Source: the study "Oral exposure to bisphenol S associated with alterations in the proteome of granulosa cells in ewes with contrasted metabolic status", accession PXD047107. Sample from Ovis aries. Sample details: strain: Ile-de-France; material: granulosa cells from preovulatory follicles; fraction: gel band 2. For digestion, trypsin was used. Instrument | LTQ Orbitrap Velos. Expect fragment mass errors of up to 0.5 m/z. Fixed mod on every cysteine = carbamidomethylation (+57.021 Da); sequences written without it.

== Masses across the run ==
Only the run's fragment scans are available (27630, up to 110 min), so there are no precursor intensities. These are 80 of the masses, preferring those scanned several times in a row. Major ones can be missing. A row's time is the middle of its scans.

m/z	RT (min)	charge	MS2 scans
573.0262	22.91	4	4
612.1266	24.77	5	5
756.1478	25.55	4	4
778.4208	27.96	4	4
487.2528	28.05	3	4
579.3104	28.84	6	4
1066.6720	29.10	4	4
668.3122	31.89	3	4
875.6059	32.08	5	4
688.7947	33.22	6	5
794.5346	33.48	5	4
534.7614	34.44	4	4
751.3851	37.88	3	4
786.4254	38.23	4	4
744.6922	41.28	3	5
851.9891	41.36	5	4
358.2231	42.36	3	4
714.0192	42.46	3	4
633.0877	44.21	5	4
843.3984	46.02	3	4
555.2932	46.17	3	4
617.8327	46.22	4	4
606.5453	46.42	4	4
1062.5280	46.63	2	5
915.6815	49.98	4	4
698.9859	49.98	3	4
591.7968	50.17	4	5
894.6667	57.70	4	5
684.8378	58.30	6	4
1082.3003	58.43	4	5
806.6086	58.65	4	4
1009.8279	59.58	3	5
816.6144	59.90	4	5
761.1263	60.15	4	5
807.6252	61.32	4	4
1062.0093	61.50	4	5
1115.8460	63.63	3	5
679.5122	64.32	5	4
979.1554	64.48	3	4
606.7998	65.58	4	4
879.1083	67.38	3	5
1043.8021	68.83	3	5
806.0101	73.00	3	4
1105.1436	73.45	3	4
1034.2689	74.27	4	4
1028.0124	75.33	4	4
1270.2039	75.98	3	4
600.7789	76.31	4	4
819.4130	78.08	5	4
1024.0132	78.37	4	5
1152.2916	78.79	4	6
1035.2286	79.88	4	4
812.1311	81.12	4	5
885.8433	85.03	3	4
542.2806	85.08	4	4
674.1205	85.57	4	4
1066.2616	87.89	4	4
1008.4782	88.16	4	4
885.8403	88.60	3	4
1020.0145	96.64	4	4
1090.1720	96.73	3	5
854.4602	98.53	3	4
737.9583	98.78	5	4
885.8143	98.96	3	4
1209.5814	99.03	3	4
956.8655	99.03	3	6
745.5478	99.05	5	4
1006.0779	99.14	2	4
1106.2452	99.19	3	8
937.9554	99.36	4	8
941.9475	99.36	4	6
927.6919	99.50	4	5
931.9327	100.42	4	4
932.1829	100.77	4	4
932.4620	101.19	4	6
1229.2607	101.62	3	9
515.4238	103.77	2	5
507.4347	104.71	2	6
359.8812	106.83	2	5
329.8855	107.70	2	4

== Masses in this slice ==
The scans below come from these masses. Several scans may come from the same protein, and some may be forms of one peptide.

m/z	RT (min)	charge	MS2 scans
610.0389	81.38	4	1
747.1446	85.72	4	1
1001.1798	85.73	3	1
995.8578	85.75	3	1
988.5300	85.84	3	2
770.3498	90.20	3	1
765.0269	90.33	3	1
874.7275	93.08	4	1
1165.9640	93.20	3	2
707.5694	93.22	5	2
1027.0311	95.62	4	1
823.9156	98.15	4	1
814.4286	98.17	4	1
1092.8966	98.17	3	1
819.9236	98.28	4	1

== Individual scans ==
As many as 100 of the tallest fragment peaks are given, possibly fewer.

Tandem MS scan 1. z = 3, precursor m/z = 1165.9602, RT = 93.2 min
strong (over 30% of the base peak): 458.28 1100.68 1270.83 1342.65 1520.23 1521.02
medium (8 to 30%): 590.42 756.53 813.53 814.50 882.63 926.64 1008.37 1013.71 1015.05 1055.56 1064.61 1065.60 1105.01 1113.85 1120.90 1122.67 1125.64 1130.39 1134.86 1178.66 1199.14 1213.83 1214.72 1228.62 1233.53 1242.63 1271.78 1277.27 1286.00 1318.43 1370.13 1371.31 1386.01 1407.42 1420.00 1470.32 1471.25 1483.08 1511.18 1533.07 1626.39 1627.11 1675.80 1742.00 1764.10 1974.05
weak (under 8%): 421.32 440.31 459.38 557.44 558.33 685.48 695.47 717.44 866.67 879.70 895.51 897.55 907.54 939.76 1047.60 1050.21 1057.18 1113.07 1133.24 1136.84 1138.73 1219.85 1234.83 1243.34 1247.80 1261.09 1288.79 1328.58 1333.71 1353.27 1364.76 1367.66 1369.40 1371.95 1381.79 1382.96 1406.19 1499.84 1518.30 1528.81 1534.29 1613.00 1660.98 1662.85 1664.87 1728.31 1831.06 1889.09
Marked peaks: {"458.28": "y(4)", "557.44": "y(5) +V", "685.48": "y(6) +Q", "756.53": "y(7) +A", "813.53": "y(8) +G", "926.64": "y(9) +L", "1013.71": "y(10) +S", "1100.68": "y(11) +S", "1213.83": "y(12) +L", "1270.83": "y(13) +G", "1483.08": "y(15) +IV", "1234.83": "y(24)(2+)", "1764.10": "b(16)", "882.63": "b(16)(2+)", "1113.85": "b(20)(2+)", "1199.14": "b(22)(2+) +GL", "1242.63": "b(23)(2+) +S", "1286.00": "b(24)(2+) +S", "1342.65": "b(25)(2+) +L", "1470.32": "b(28)(2+) +GAQ", "1520.23": "b(29)(2+) +V", "1675.80": "b(32)(2+) +PDV", "440.31": "y(4)-18", "1528.81": "b(14)-17", "1133.24": "b(21)-18(2+)", "459.38": "y(4) M+1", "814.50": "y(8) M+1", "1214.72": "y(12) M+1", "1271.78": "y(13) M+1"}
Peptide: LKASLDRPFTSLESAFYSIVGLSSLGAQVPDVK (fairly confident)
Source protein: Ribophorin II (RPN2, A0AC11B8P2)

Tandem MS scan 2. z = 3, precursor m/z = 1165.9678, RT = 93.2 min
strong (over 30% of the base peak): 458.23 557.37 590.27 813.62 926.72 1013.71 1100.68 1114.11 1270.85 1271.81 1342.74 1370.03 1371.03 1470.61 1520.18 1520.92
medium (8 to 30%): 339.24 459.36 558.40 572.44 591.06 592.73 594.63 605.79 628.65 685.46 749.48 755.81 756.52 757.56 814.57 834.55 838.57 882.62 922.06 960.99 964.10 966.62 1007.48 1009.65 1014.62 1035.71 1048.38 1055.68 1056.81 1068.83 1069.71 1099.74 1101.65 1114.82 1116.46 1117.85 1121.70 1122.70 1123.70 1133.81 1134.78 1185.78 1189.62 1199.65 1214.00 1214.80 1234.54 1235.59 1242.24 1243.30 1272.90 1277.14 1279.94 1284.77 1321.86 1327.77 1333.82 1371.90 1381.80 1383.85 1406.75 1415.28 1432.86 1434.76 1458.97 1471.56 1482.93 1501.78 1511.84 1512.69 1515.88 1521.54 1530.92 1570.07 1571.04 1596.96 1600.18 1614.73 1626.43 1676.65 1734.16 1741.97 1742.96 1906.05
Same precursor as scan 1 and at about the same time. The peaks in common include that scan's y(7), y(8), y(9), y(10), y(11), y(12), y(13) and y(15).
Marked peaks: {"458.23": "y(4)", "557.37": "y(5) +V", "685.46": "y(6) +Q", "756.52": "y(7) +A", "813.62": "y(8) +G", "926.72": "y(9) +L", "1013.71": "y(10) +S", "1100.68": "y(11) +S", "1214.00": "y(12) +L", "1270.85": "y(13) +G", "1370.03": "y(14) +V", "1482.93": "y(15) +I", "1570.07": "y(16) +S", "1434.76": "y(27)(2+)", "628.65": "b(6)", "1458.97": "b(13)", "882.62": "b(16)(2+) +SAF", "964.10": "b(17)(2+) +Y", "1242.24": "b(23)(2+)", "1371.03": "b(26)(2+) +SLG", "1406.75": "b(27)(2+) +A", "1470.61": "b(28)(2+) +Q", "1520.18": "b(29)(2+) +V", "459.36": "y(4) M+1", "558.40": "y(5) M+1", "757.56": "y(7) M+1", "814.57": "y(8) M+1", "1014.62": "y(10) M+1", "1101.65": "y(11) M+1", "1271.81": "y(13) M+1", "1571.04": "y(16) M+1"}
Peptide: LKASLDRPFTSLESAFYSIVGLSSLGAQVPDVK (confident)
Source protein: Ribophorin II (RPN2, A0AC11B8P2)

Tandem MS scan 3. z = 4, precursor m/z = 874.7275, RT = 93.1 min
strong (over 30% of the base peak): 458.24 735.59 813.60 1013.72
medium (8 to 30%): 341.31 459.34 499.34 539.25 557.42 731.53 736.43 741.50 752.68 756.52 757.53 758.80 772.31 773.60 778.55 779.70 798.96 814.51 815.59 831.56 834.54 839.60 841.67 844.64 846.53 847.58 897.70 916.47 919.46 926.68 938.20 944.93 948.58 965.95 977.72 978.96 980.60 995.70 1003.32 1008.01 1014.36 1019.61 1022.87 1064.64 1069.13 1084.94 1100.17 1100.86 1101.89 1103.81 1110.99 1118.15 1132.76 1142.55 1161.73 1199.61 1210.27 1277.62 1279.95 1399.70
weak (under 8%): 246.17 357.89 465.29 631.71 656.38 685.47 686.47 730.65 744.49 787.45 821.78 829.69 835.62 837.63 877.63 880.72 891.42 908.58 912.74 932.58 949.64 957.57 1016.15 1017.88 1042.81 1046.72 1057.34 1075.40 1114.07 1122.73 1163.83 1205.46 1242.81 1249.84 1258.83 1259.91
The same neutral mass as scan 2, at another charge and at about the same time. The peaks in common include scan 2's y(4), y(5), y(6), y(7), y(8), y(9), y(10) and y(11).
Marked peaks: {"246.17": "y(2) +VK", "458.24": "y(4) +PD", "557.42": "y(5) +V", "685.47": "y(6) +Q", "756.52": "y(7) +A", "813.60": "y(8) +G", "926.68": "y(9) +L", "1013.72": "y(10) +S", "1100.86": "y(11) +S", "1019.61": "y(20)(2+)", "773.60": "b(14)(2+)", "1142.55": "b(21)(2+)", "938.20": "b(27)(3+)", "459.34": "y(4) M+1", "814.51": "y(8) M+1"}
Peptide: LKASLDRPFTSLESAFYSIVGLSSLGAQVPDVK (fairly confident)
Source protein: Ribophorin II (RPN2, A0AC11B8P2)

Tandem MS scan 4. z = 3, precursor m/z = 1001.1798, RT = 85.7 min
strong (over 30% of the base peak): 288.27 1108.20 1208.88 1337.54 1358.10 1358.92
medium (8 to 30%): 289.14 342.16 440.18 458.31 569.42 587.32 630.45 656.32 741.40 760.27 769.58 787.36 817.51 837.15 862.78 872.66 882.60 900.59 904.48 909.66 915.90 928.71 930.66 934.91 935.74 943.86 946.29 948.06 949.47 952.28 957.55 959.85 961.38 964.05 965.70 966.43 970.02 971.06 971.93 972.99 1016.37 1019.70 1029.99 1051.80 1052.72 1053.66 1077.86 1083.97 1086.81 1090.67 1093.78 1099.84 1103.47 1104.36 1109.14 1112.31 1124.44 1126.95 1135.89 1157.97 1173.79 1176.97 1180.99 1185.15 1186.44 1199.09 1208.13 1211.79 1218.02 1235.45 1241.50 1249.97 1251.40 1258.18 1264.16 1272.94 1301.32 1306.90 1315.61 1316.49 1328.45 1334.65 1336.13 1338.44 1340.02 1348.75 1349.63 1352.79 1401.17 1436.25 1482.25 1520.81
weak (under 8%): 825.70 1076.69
Marked peaks: no assignments
Peptide: no peptide assigned

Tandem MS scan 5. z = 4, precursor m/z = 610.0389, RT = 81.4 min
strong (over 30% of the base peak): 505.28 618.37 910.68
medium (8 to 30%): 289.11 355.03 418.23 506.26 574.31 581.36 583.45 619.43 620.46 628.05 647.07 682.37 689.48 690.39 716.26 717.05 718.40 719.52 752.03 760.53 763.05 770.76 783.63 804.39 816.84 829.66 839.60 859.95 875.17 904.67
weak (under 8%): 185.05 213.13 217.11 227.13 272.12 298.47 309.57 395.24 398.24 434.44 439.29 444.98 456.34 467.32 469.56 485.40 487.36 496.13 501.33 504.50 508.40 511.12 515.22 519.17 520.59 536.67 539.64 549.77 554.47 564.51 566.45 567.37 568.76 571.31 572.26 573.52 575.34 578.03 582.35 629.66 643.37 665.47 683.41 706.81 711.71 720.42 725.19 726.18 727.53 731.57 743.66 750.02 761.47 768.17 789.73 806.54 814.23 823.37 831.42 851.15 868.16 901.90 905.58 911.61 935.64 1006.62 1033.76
Marked peaks: no assignments
Peptide: none found

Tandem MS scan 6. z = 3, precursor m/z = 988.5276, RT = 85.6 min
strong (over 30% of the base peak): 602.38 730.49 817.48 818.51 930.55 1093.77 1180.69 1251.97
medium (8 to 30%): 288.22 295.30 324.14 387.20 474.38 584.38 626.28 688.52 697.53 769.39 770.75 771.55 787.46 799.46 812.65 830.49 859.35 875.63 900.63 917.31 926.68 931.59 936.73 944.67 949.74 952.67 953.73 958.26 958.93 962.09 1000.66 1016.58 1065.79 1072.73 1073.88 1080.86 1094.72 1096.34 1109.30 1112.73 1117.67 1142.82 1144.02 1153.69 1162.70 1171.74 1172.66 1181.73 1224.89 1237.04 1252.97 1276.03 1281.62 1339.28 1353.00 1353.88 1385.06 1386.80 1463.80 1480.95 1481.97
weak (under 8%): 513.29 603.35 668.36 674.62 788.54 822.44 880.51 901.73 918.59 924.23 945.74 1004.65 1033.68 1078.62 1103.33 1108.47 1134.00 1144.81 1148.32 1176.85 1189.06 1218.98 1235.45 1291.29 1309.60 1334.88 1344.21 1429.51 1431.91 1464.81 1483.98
Marked peaks: {"288.22": "y(2) +LR", "474.38": "y(4) +AD", "602.38": "y(5) +Q", "730.49": "y(6) +Q", "817.48": "y(7) +S", "930.55": "y(8) +L", "1093.77": "y(9) +Y", "1180.69": "y(10) +S", "1251.97": "y(11) +A", "1480.95": "y(13) +QT", "688.52": "b(6)", "787.46": "b(7) +V", "900.63": "b(8) +L", "1072.73": "b(10) +AT", "1171.74": "b(11) +V", "1483.98": "b(14) +QAL", "1117.67": "b(21)(2+)", "1281.62": "b(24)(2+) +QQA", "584.38": "y(5)-18", "799.46": "y(7)-18", "1162.70": "y(10)-18", "1463.80": "y(13)-17", "1153.69": "b(11)-18", "603.35": "y(5) M+1", "818.51": "y(7) M+1", "901.73": "b(8) M+1", "931.59": "y(8) M+1", "1073.88": "b(10) M+1", "1094.72": "y(9) M+1", "1172.66": "b(11) M+1", "1252.97": "y(11) M+1", "1464.81": "y(13)-17 M+1", "1481.97": "y(13) M+1"}
Peptide: LSKEETVLATVQALQTASYLSQQADLR (confident)
Source protein: Ribophorin II (RPN2, A0AC11B8P2)

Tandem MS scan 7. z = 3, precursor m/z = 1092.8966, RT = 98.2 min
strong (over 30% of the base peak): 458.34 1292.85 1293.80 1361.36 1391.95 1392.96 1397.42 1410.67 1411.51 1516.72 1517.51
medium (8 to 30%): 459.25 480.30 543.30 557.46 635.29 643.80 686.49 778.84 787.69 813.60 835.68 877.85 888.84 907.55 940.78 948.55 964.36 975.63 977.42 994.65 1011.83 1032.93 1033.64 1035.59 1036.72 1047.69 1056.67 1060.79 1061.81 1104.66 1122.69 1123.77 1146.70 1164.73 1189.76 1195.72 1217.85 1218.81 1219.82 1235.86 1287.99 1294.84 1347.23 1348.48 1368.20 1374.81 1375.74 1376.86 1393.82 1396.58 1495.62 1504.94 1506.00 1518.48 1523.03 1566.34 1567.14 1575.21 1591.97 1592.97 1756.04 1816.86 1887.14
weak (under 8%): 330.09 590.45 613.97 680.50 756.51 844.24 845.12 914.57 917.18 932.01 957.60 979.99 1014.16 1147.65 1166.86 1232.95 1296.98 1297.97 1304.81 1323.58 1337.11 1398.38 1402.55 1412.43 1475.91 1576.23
Marked peaks: no assignments
Peptide: unknown

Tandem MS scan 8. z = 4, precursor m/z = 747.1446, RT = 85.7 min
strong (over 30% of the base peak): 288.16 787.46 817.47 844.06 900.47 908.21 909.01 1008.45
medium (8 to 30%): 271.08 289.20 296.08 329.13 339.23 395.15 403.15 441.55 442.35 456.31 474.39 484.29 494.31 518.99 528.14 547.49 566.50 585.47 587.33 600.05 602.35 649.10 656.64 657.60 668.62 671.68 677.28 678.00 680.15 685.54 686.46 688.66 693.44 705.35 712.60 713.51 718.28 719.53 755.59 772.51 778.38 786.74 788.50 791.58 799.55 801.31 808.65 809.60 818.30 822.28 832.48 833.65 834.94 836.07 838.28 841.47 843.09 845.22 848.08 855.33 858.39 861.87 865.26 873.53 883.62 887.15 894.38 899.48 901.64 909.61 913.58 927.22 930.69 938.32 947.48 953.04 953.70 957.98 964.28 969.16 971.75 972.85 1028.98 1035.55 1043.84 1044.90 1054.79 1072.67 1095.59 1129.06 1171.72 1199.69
Marked peaks: no assignments
Peptide: no confident match

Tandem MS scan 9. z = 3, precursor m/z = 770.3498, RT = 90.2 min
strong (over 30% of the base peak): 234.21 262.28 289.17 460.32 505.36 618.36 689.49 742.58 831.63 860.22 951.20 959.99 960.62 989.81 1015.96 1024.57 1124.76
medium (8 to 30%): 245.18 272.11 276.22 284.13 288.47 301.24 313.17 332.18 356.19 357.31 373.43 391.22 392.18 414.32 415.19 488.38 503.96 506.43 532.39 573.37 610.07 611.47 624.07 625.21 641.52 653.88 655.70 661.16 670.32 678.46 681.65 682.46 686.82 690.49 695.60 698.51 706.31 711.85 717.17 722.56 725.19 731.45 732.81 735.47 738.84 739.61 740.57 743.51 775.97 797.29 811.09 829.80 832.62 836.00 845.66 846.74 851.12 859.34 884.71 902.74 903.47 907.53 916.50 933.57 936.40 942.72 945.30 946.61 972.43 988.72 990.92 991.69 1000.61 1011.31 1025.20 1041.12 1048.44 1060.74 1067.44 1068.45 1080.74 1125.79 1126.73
Marked peaks: {"289.17": "y(2) +NR", "505.36": "y(4) +SE", "618.36": "y(5) +L", "689.49": "y(6) +A", "831.63": "y(8) +AA", "989.81": "y(10) +SA", "1060.74": "y(11) +A", "624.07": "y(13)(2+) +SV", "860.22": "y(17)(2+)", "959.99": "y(19)(2+) +SL", "1024.57": "y(20)(2+) +E", "262.28": "b(2) +NF", "391.22": "b(3) +E", "678.46": "b(6) +SLS", "661.16": "b(12)(2+)", "811.09": "b(16)(2+)", "846.74": "b(17)(2+) +A", "946.61": "b(19)(2+) +LS", "1011.31": "b(20)(2+) +E", "460.32": "b(4)-18", "573.37": "b(5)-18", "234.21": "a(2)", "916.50": "b(8) or y(18)(2+)", "506.43": "y(4) M+1", "690.49": "y(6) M+1", "832.62": "y(8) M+1", "990.92": "y(10) M+1"}
Peptide: NFESLSEAFSVASAAAALSENR, carrying a calcium ion in place of two protons (+37.947 Da) at an undetermined site (fairly confident)
Source protein: Ribophorin II (RPN2, A0AC11B8P2)

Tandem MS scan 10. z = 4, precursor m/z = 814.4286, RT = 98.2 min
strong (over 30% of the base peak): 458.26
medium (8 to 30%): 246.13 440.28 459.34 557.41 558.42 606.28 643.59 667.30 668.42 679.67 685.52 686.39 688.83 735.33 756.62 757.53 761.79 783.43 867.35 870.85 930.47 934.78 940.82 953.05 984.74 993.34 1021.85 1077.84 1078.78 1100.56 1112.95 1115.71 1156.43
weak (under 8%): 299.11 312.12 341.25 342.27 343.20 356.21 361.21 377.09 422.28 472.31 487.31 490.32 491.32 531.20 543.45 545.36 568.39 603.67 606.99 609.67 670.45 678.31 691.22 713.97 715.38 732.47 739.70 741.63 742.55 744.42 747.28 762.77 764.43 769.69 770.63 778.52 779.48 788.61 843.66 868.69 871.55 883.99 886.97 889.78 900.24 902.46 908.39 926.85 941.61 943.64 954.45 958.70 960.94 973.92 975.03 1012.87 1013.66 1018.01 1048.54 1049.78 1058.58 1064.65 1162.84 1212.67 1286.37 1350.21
Compared with scan 1, the neutral mass is about 241.17 Da lighter. The peaks in common include that scan's y(4), y(5), y(6), y(7), y(10) and y(11). Shifted by that mass, divided by the ion's charge: that scan's b(20)(2+) to 993.34 (b(18)(2+) here).
Marked peaks: {"246.13": "y(2) +VK", "361.21": "y(3) +D", "458.26": "y(4) +P", "557.41": "y(5) +V", "685.52": "y(6) +Q", "756.62": "y(7) +A", "1013.66": "y(10) +SLG", "1100.56": "y(11) +S", "867.35": "y(17)(2+)", "940.82": "y(18)(2+) +F", "543.45": "b(5)", "688.83": "b(13)(2+)", "843.66": "b(15)(2+) +FY", "886.97": "b(16)(2+) +S", "943.64": "b(17)(2+) +I", "993.34": "b(18)(2+) +V", "1021.85": "b(19)(2+) +G", "440.28": "y(4)-18", "934.78": "b(17)-18(2+)", "1156.43": "b(22)-18(2+)", "459.34": "y(4) M+1", "558.42": "y(5) M+1", "757.53": "y(7) M+1"}
Peptide: ASLDRPFTSLESAFYSIVGLSSLGAQVPDVK (confident)
Source protein: Ribophorin II (RPN2, A0AC11B8P2)

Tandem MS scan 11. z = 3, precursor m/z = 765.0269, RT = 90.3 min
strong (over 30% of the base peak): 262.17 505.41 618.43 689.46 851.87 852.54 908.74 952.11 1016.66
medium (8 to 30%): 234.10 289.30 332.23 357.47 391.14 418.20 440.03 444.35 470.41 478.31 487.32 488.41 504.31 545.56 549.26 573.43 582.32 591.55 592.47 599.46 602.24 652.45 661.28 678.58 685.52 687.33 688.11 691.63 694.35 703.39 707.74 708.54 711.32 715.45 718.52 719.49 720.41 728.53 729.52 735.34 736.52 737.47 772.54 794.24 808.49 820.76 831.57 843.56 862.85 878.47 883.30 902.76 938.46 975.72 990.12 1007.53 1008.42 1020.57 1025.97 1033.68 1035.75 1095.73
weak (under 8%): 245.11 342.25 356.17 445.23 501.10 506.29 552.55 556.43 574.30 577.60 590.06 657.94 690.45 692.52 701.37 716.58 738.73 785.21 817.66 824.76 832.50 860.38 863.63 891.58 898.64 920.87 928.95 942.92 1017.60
Marked peaks: no assignments
Peptide: not identified

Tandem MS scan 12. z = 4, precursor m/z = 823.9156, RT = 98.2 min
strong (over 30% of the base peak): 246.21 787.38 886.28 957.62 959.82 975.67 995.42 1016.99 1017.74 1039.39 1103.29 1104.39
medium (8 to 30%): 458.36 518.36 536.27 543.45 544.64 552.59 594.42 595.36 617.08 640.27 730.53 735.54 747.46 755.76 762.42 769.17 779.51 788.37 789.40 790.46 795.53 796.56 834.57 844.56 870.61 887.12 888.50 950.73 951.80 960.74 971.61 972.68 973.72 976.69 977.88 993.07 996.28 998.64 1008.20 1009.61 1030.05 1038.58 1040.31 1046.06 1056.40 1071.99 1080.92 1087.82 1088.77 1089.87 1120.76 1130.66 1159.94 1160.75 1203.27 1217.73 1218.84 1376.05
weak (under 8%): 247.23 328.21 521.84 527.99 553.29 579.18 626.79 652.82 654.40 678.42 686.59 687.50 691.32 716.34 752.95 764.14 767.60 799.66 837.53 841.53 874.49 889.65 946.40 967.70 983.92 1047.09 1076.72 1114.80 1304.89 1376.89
Against scan 10, the neutral mass is about 37.95 Da heavier. Shared peaks include scan 10's b(5), b(18)(2+) and y(2). Moved by the same mass, divided by the ion's charge: scan 10's y(17)(2+) to 886.28, y(18)(2+) to 959.82.
Marked peaks: {"246.21": "y(2) +VK", "886.28": "y(17)(2+)", "959.82": "y(18)(2+) +F", "995.42": "y(19)(2+) +A", "1038.58": "y(20)(2+) +S", "1103.29": "y(21)(2+) +E", "1159.94": "y(22)(2+) +L", "1203.27": "y(23)(2+) +S", "1376.05": "y(26)(2+) +PFT", "1008.20": "y(28)(3+) +DR", "543.45": "b(5)", "640.27": "b(6) +P", "787.38": "b(7) +F", "888.50": "b(8) +T", "975.67": "b(9) +S", "1088.77": "b(10) +L", "1217.73": "b(11) +E", "1304.89": "b(12) +S", "652.82": "b(12)(2+)", "993.07": "b(18)(2+)", "870.61": "b(8)-18", "957.62": "b(9)-18", "834.57": "b(15)-18(2+) or y(8)-17", "788.37": "b(7) M+1", "889.65": "b(8) M+1", "976.69": "b(9) M+1", "1089.87": "b(10) M+1"}
Peptide: ASLDRPFTSLESAFYSIVGLSSLGAQVPDVK with a calcium ion in place of two protons (+37.947 Da) (unlocalised) (fairly confident)
Source protein: Ribophorin II (RPN2, A0AC11B8P2)

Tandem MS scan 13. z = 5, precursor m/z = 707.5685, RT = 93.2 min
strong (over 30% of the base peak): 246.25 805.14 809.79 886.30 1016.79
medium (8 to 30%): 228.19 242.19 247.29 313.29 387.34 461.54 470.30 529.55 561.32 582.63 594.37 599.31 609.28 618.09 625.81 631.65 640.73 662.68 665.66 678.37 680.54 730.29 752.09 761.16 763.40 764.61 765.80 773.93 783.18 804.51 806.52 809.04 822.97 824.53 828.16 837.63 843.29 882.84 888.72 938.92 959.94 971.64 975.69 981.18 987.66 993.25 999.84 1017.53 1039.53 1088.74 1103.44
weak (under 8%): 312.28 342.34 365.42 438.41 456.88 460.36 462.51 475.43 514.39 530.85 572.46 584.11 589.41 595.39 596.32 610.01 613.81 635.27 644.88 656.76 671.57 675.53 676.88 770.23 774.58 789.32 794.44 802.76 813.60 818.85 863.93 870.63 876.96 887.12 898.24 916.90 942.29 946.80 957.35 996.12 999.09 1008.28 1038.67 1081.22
Marked peaks: {"246.25": "y(2) +VK", "794.44": "y(7)", "804.51": "y(16)(2+)", "886.30": "y(17)(2+) +Y", "959.94": "y(18)(2+) +F", "1038.67": "y(20)(2+) +SA", "1103.44": "y(21)(2+) +E", "242.19": "b(2) +LK", "313.29": "b(3) +A", "665.66": "b(12)(2+)", "809.04": "b(15)(2+) +ESA", "882.84": "b(16)(2+) +F", "228.19": "y(2)-18"}
Peptide: LKASLDRPFTSLESAFYSIVGLSSLGAQVPDVK plus a calcium ion in place of two protons (+37.947 Da), site not determined (tentative)
Source protein: Ribophorin II (RPN2, A0AC11B8P2), if the peptide is right

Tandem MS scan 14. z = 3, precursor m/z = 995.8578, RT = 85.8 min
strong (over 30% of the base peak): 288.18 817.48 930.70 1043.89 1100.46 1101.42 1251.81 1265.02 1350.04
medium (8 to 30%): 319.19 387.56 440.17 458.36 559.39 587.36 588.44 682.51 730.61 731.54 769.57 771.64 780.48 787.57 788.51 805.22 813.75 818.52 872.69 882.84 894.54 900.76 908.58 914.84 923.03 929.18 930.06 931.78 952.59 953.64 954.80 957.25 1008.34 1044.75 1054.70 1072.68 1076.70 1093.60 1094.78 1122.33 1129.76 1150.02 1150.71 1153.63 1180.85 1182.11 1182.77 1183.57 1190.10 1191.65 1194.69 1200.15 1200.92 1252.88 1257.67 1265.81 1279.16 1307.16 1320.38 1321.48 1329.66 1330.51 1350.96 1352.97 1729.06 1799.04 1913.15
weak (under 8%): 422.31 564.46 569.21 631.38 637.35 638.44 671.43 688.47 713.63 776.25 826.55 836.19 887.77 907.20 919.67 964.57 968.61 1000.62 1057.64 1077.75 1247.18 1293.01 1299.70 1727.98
Marked peaks: no assignments
Peptide: no peptide assigned

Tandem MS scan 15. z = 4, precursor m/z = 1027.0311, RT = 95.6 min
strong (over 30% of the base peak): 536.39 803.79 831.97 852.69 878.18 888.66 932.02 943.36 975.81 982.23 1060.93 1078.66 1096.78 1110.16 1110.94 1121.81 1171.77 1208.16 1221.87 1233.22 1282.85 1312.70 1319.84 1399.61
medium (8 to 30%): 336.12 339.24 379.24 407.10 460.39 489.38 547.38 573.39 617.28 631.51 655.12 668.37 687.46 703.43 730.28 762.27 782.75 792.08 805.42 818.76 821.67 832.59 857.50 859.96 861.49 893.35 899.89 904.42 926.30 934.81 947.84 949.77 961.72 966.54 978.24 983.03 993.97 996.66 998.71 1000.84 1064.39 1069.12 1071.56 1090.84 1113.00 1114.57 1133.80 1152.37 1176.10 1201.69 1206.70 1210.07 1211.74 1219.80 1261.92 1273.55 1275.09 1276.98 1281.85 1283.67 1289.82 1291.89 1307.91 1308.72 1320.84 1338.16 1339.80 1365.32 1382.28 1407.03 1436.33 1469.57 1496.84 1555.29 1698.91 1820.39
Marked peaks: {"407.10": "y(3) +FIK", "668.37": "y(5) +CT", "996.66": "y(8) +KEA", "831.97": "y(15)(2+)", "932.02": "y(17)(2+) +SL", "1060.93": "y(20)(2+) +GLS", "1110.16": "y(21)(2+) +V", "1210.07": "y(23)(2+) +SI", "1291.89": "y(24)(2+) +Y", "1365.32": "y(25)(2+) +F", "943.36": "b(17)(2+)", "1121.81": "b(21)(2+)", "1221.87": "b(23)(2+) +SL", "1399.61": "b(27)(2+)", "1555.29": "b(30)(2+) +PDV", "1071.56": "b(10)-17", "1069.12": "b(20)-18(2+)", "888.66": "y(16)(2+) or b(8)", "975.81": "y(18)(2+) or b(9)"}
Peptide: ASLDRPFTSLESAFYSIVGLSSLGAQVPDVKEACTFIK as its M+1 isotope (fairly confident)
Source protein: Ribophorin II (RPN2, A0AC11B8P2)

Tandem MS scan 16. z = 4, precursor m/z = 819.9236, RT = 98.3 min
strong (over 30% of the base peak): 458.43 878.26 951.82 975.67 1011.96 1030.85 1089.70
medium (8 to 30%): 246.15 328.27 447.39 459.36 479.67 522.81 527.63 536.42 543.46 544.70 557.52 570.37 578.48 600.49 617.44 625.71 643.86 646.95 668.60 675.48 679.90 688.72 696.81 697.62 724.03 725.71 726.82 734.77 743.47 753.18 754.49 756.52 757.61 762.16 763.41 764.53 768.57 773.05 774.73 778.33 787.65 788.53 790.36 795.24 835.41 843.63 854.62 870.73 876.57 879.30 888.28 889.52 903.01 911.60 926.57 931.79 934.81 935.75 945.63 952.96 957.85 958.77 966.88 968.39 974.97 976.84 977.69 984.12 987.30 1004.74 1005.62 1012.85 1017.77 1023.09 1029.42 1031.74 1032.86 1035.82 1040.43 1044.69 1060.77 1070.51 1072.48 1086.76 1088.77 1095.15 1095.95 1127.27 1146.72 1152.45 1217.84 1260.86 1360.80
Marked peaks: no assignments
Peptide: unidentified

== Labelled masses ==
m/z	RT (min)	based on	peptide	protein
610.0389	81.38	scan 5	unassigned	-
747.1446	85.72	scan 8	unassigned	-
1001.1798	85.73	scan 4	unassigned	-
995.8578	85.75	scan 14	unassigned	-
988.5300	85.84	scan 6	LSKEETVLATVQALQTASYLSQQADLR	RPN2
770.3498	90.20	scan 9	NFESLSEAFSVASAAAALSENR, carrying a calcium ion in place of two protons (+37.947 Da) at an undetermined site	RPN2
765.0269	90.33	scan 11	unassigned	-
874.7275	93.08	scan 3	LKASLDRPFTSLESAFYSIVGLSSLGAQVPDVK	RPN2
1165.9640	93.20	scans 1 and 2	LKASLDRPFTSLESAFYSIVGLSSLGAQVPDVK	RPN2
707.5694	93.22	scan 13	LKASLDRPFTSLESAFYSIVGLSSLGAQVPDVK + a calcium ion in place of two protons (+37.947 Da) (site open) (only a guess)	RPN2, if the peptide is right
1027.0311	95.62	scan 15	ASLDRPFTSLESAFYSIVGLSSLGAQVPDVKEACTFIK as its M+1 isotope	RPN2
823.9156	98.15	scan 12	ASLDRPFTSLESAFYSIVGLSSLGAQVPDVK plus a calcium ion in place of two protons (+37.947 Da), site not determined	RPN2
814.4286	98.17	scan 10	ASLDRPFTSLESAFYSIVGLSSLGAQVPDVK	RPN2
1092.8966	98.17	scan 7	unassigned	-
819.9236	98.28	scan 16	unassigned	-

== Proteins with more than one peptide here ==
- Scans 1, 2, 3, 6, 9, 10, 12 and 15: 5 peptides of Ribophorin II (RPN2, A0AC11B8P2). These scans cover residues 37-76, 152-178 and 245-266 of its 647 residues. Scan 13 may belong here too.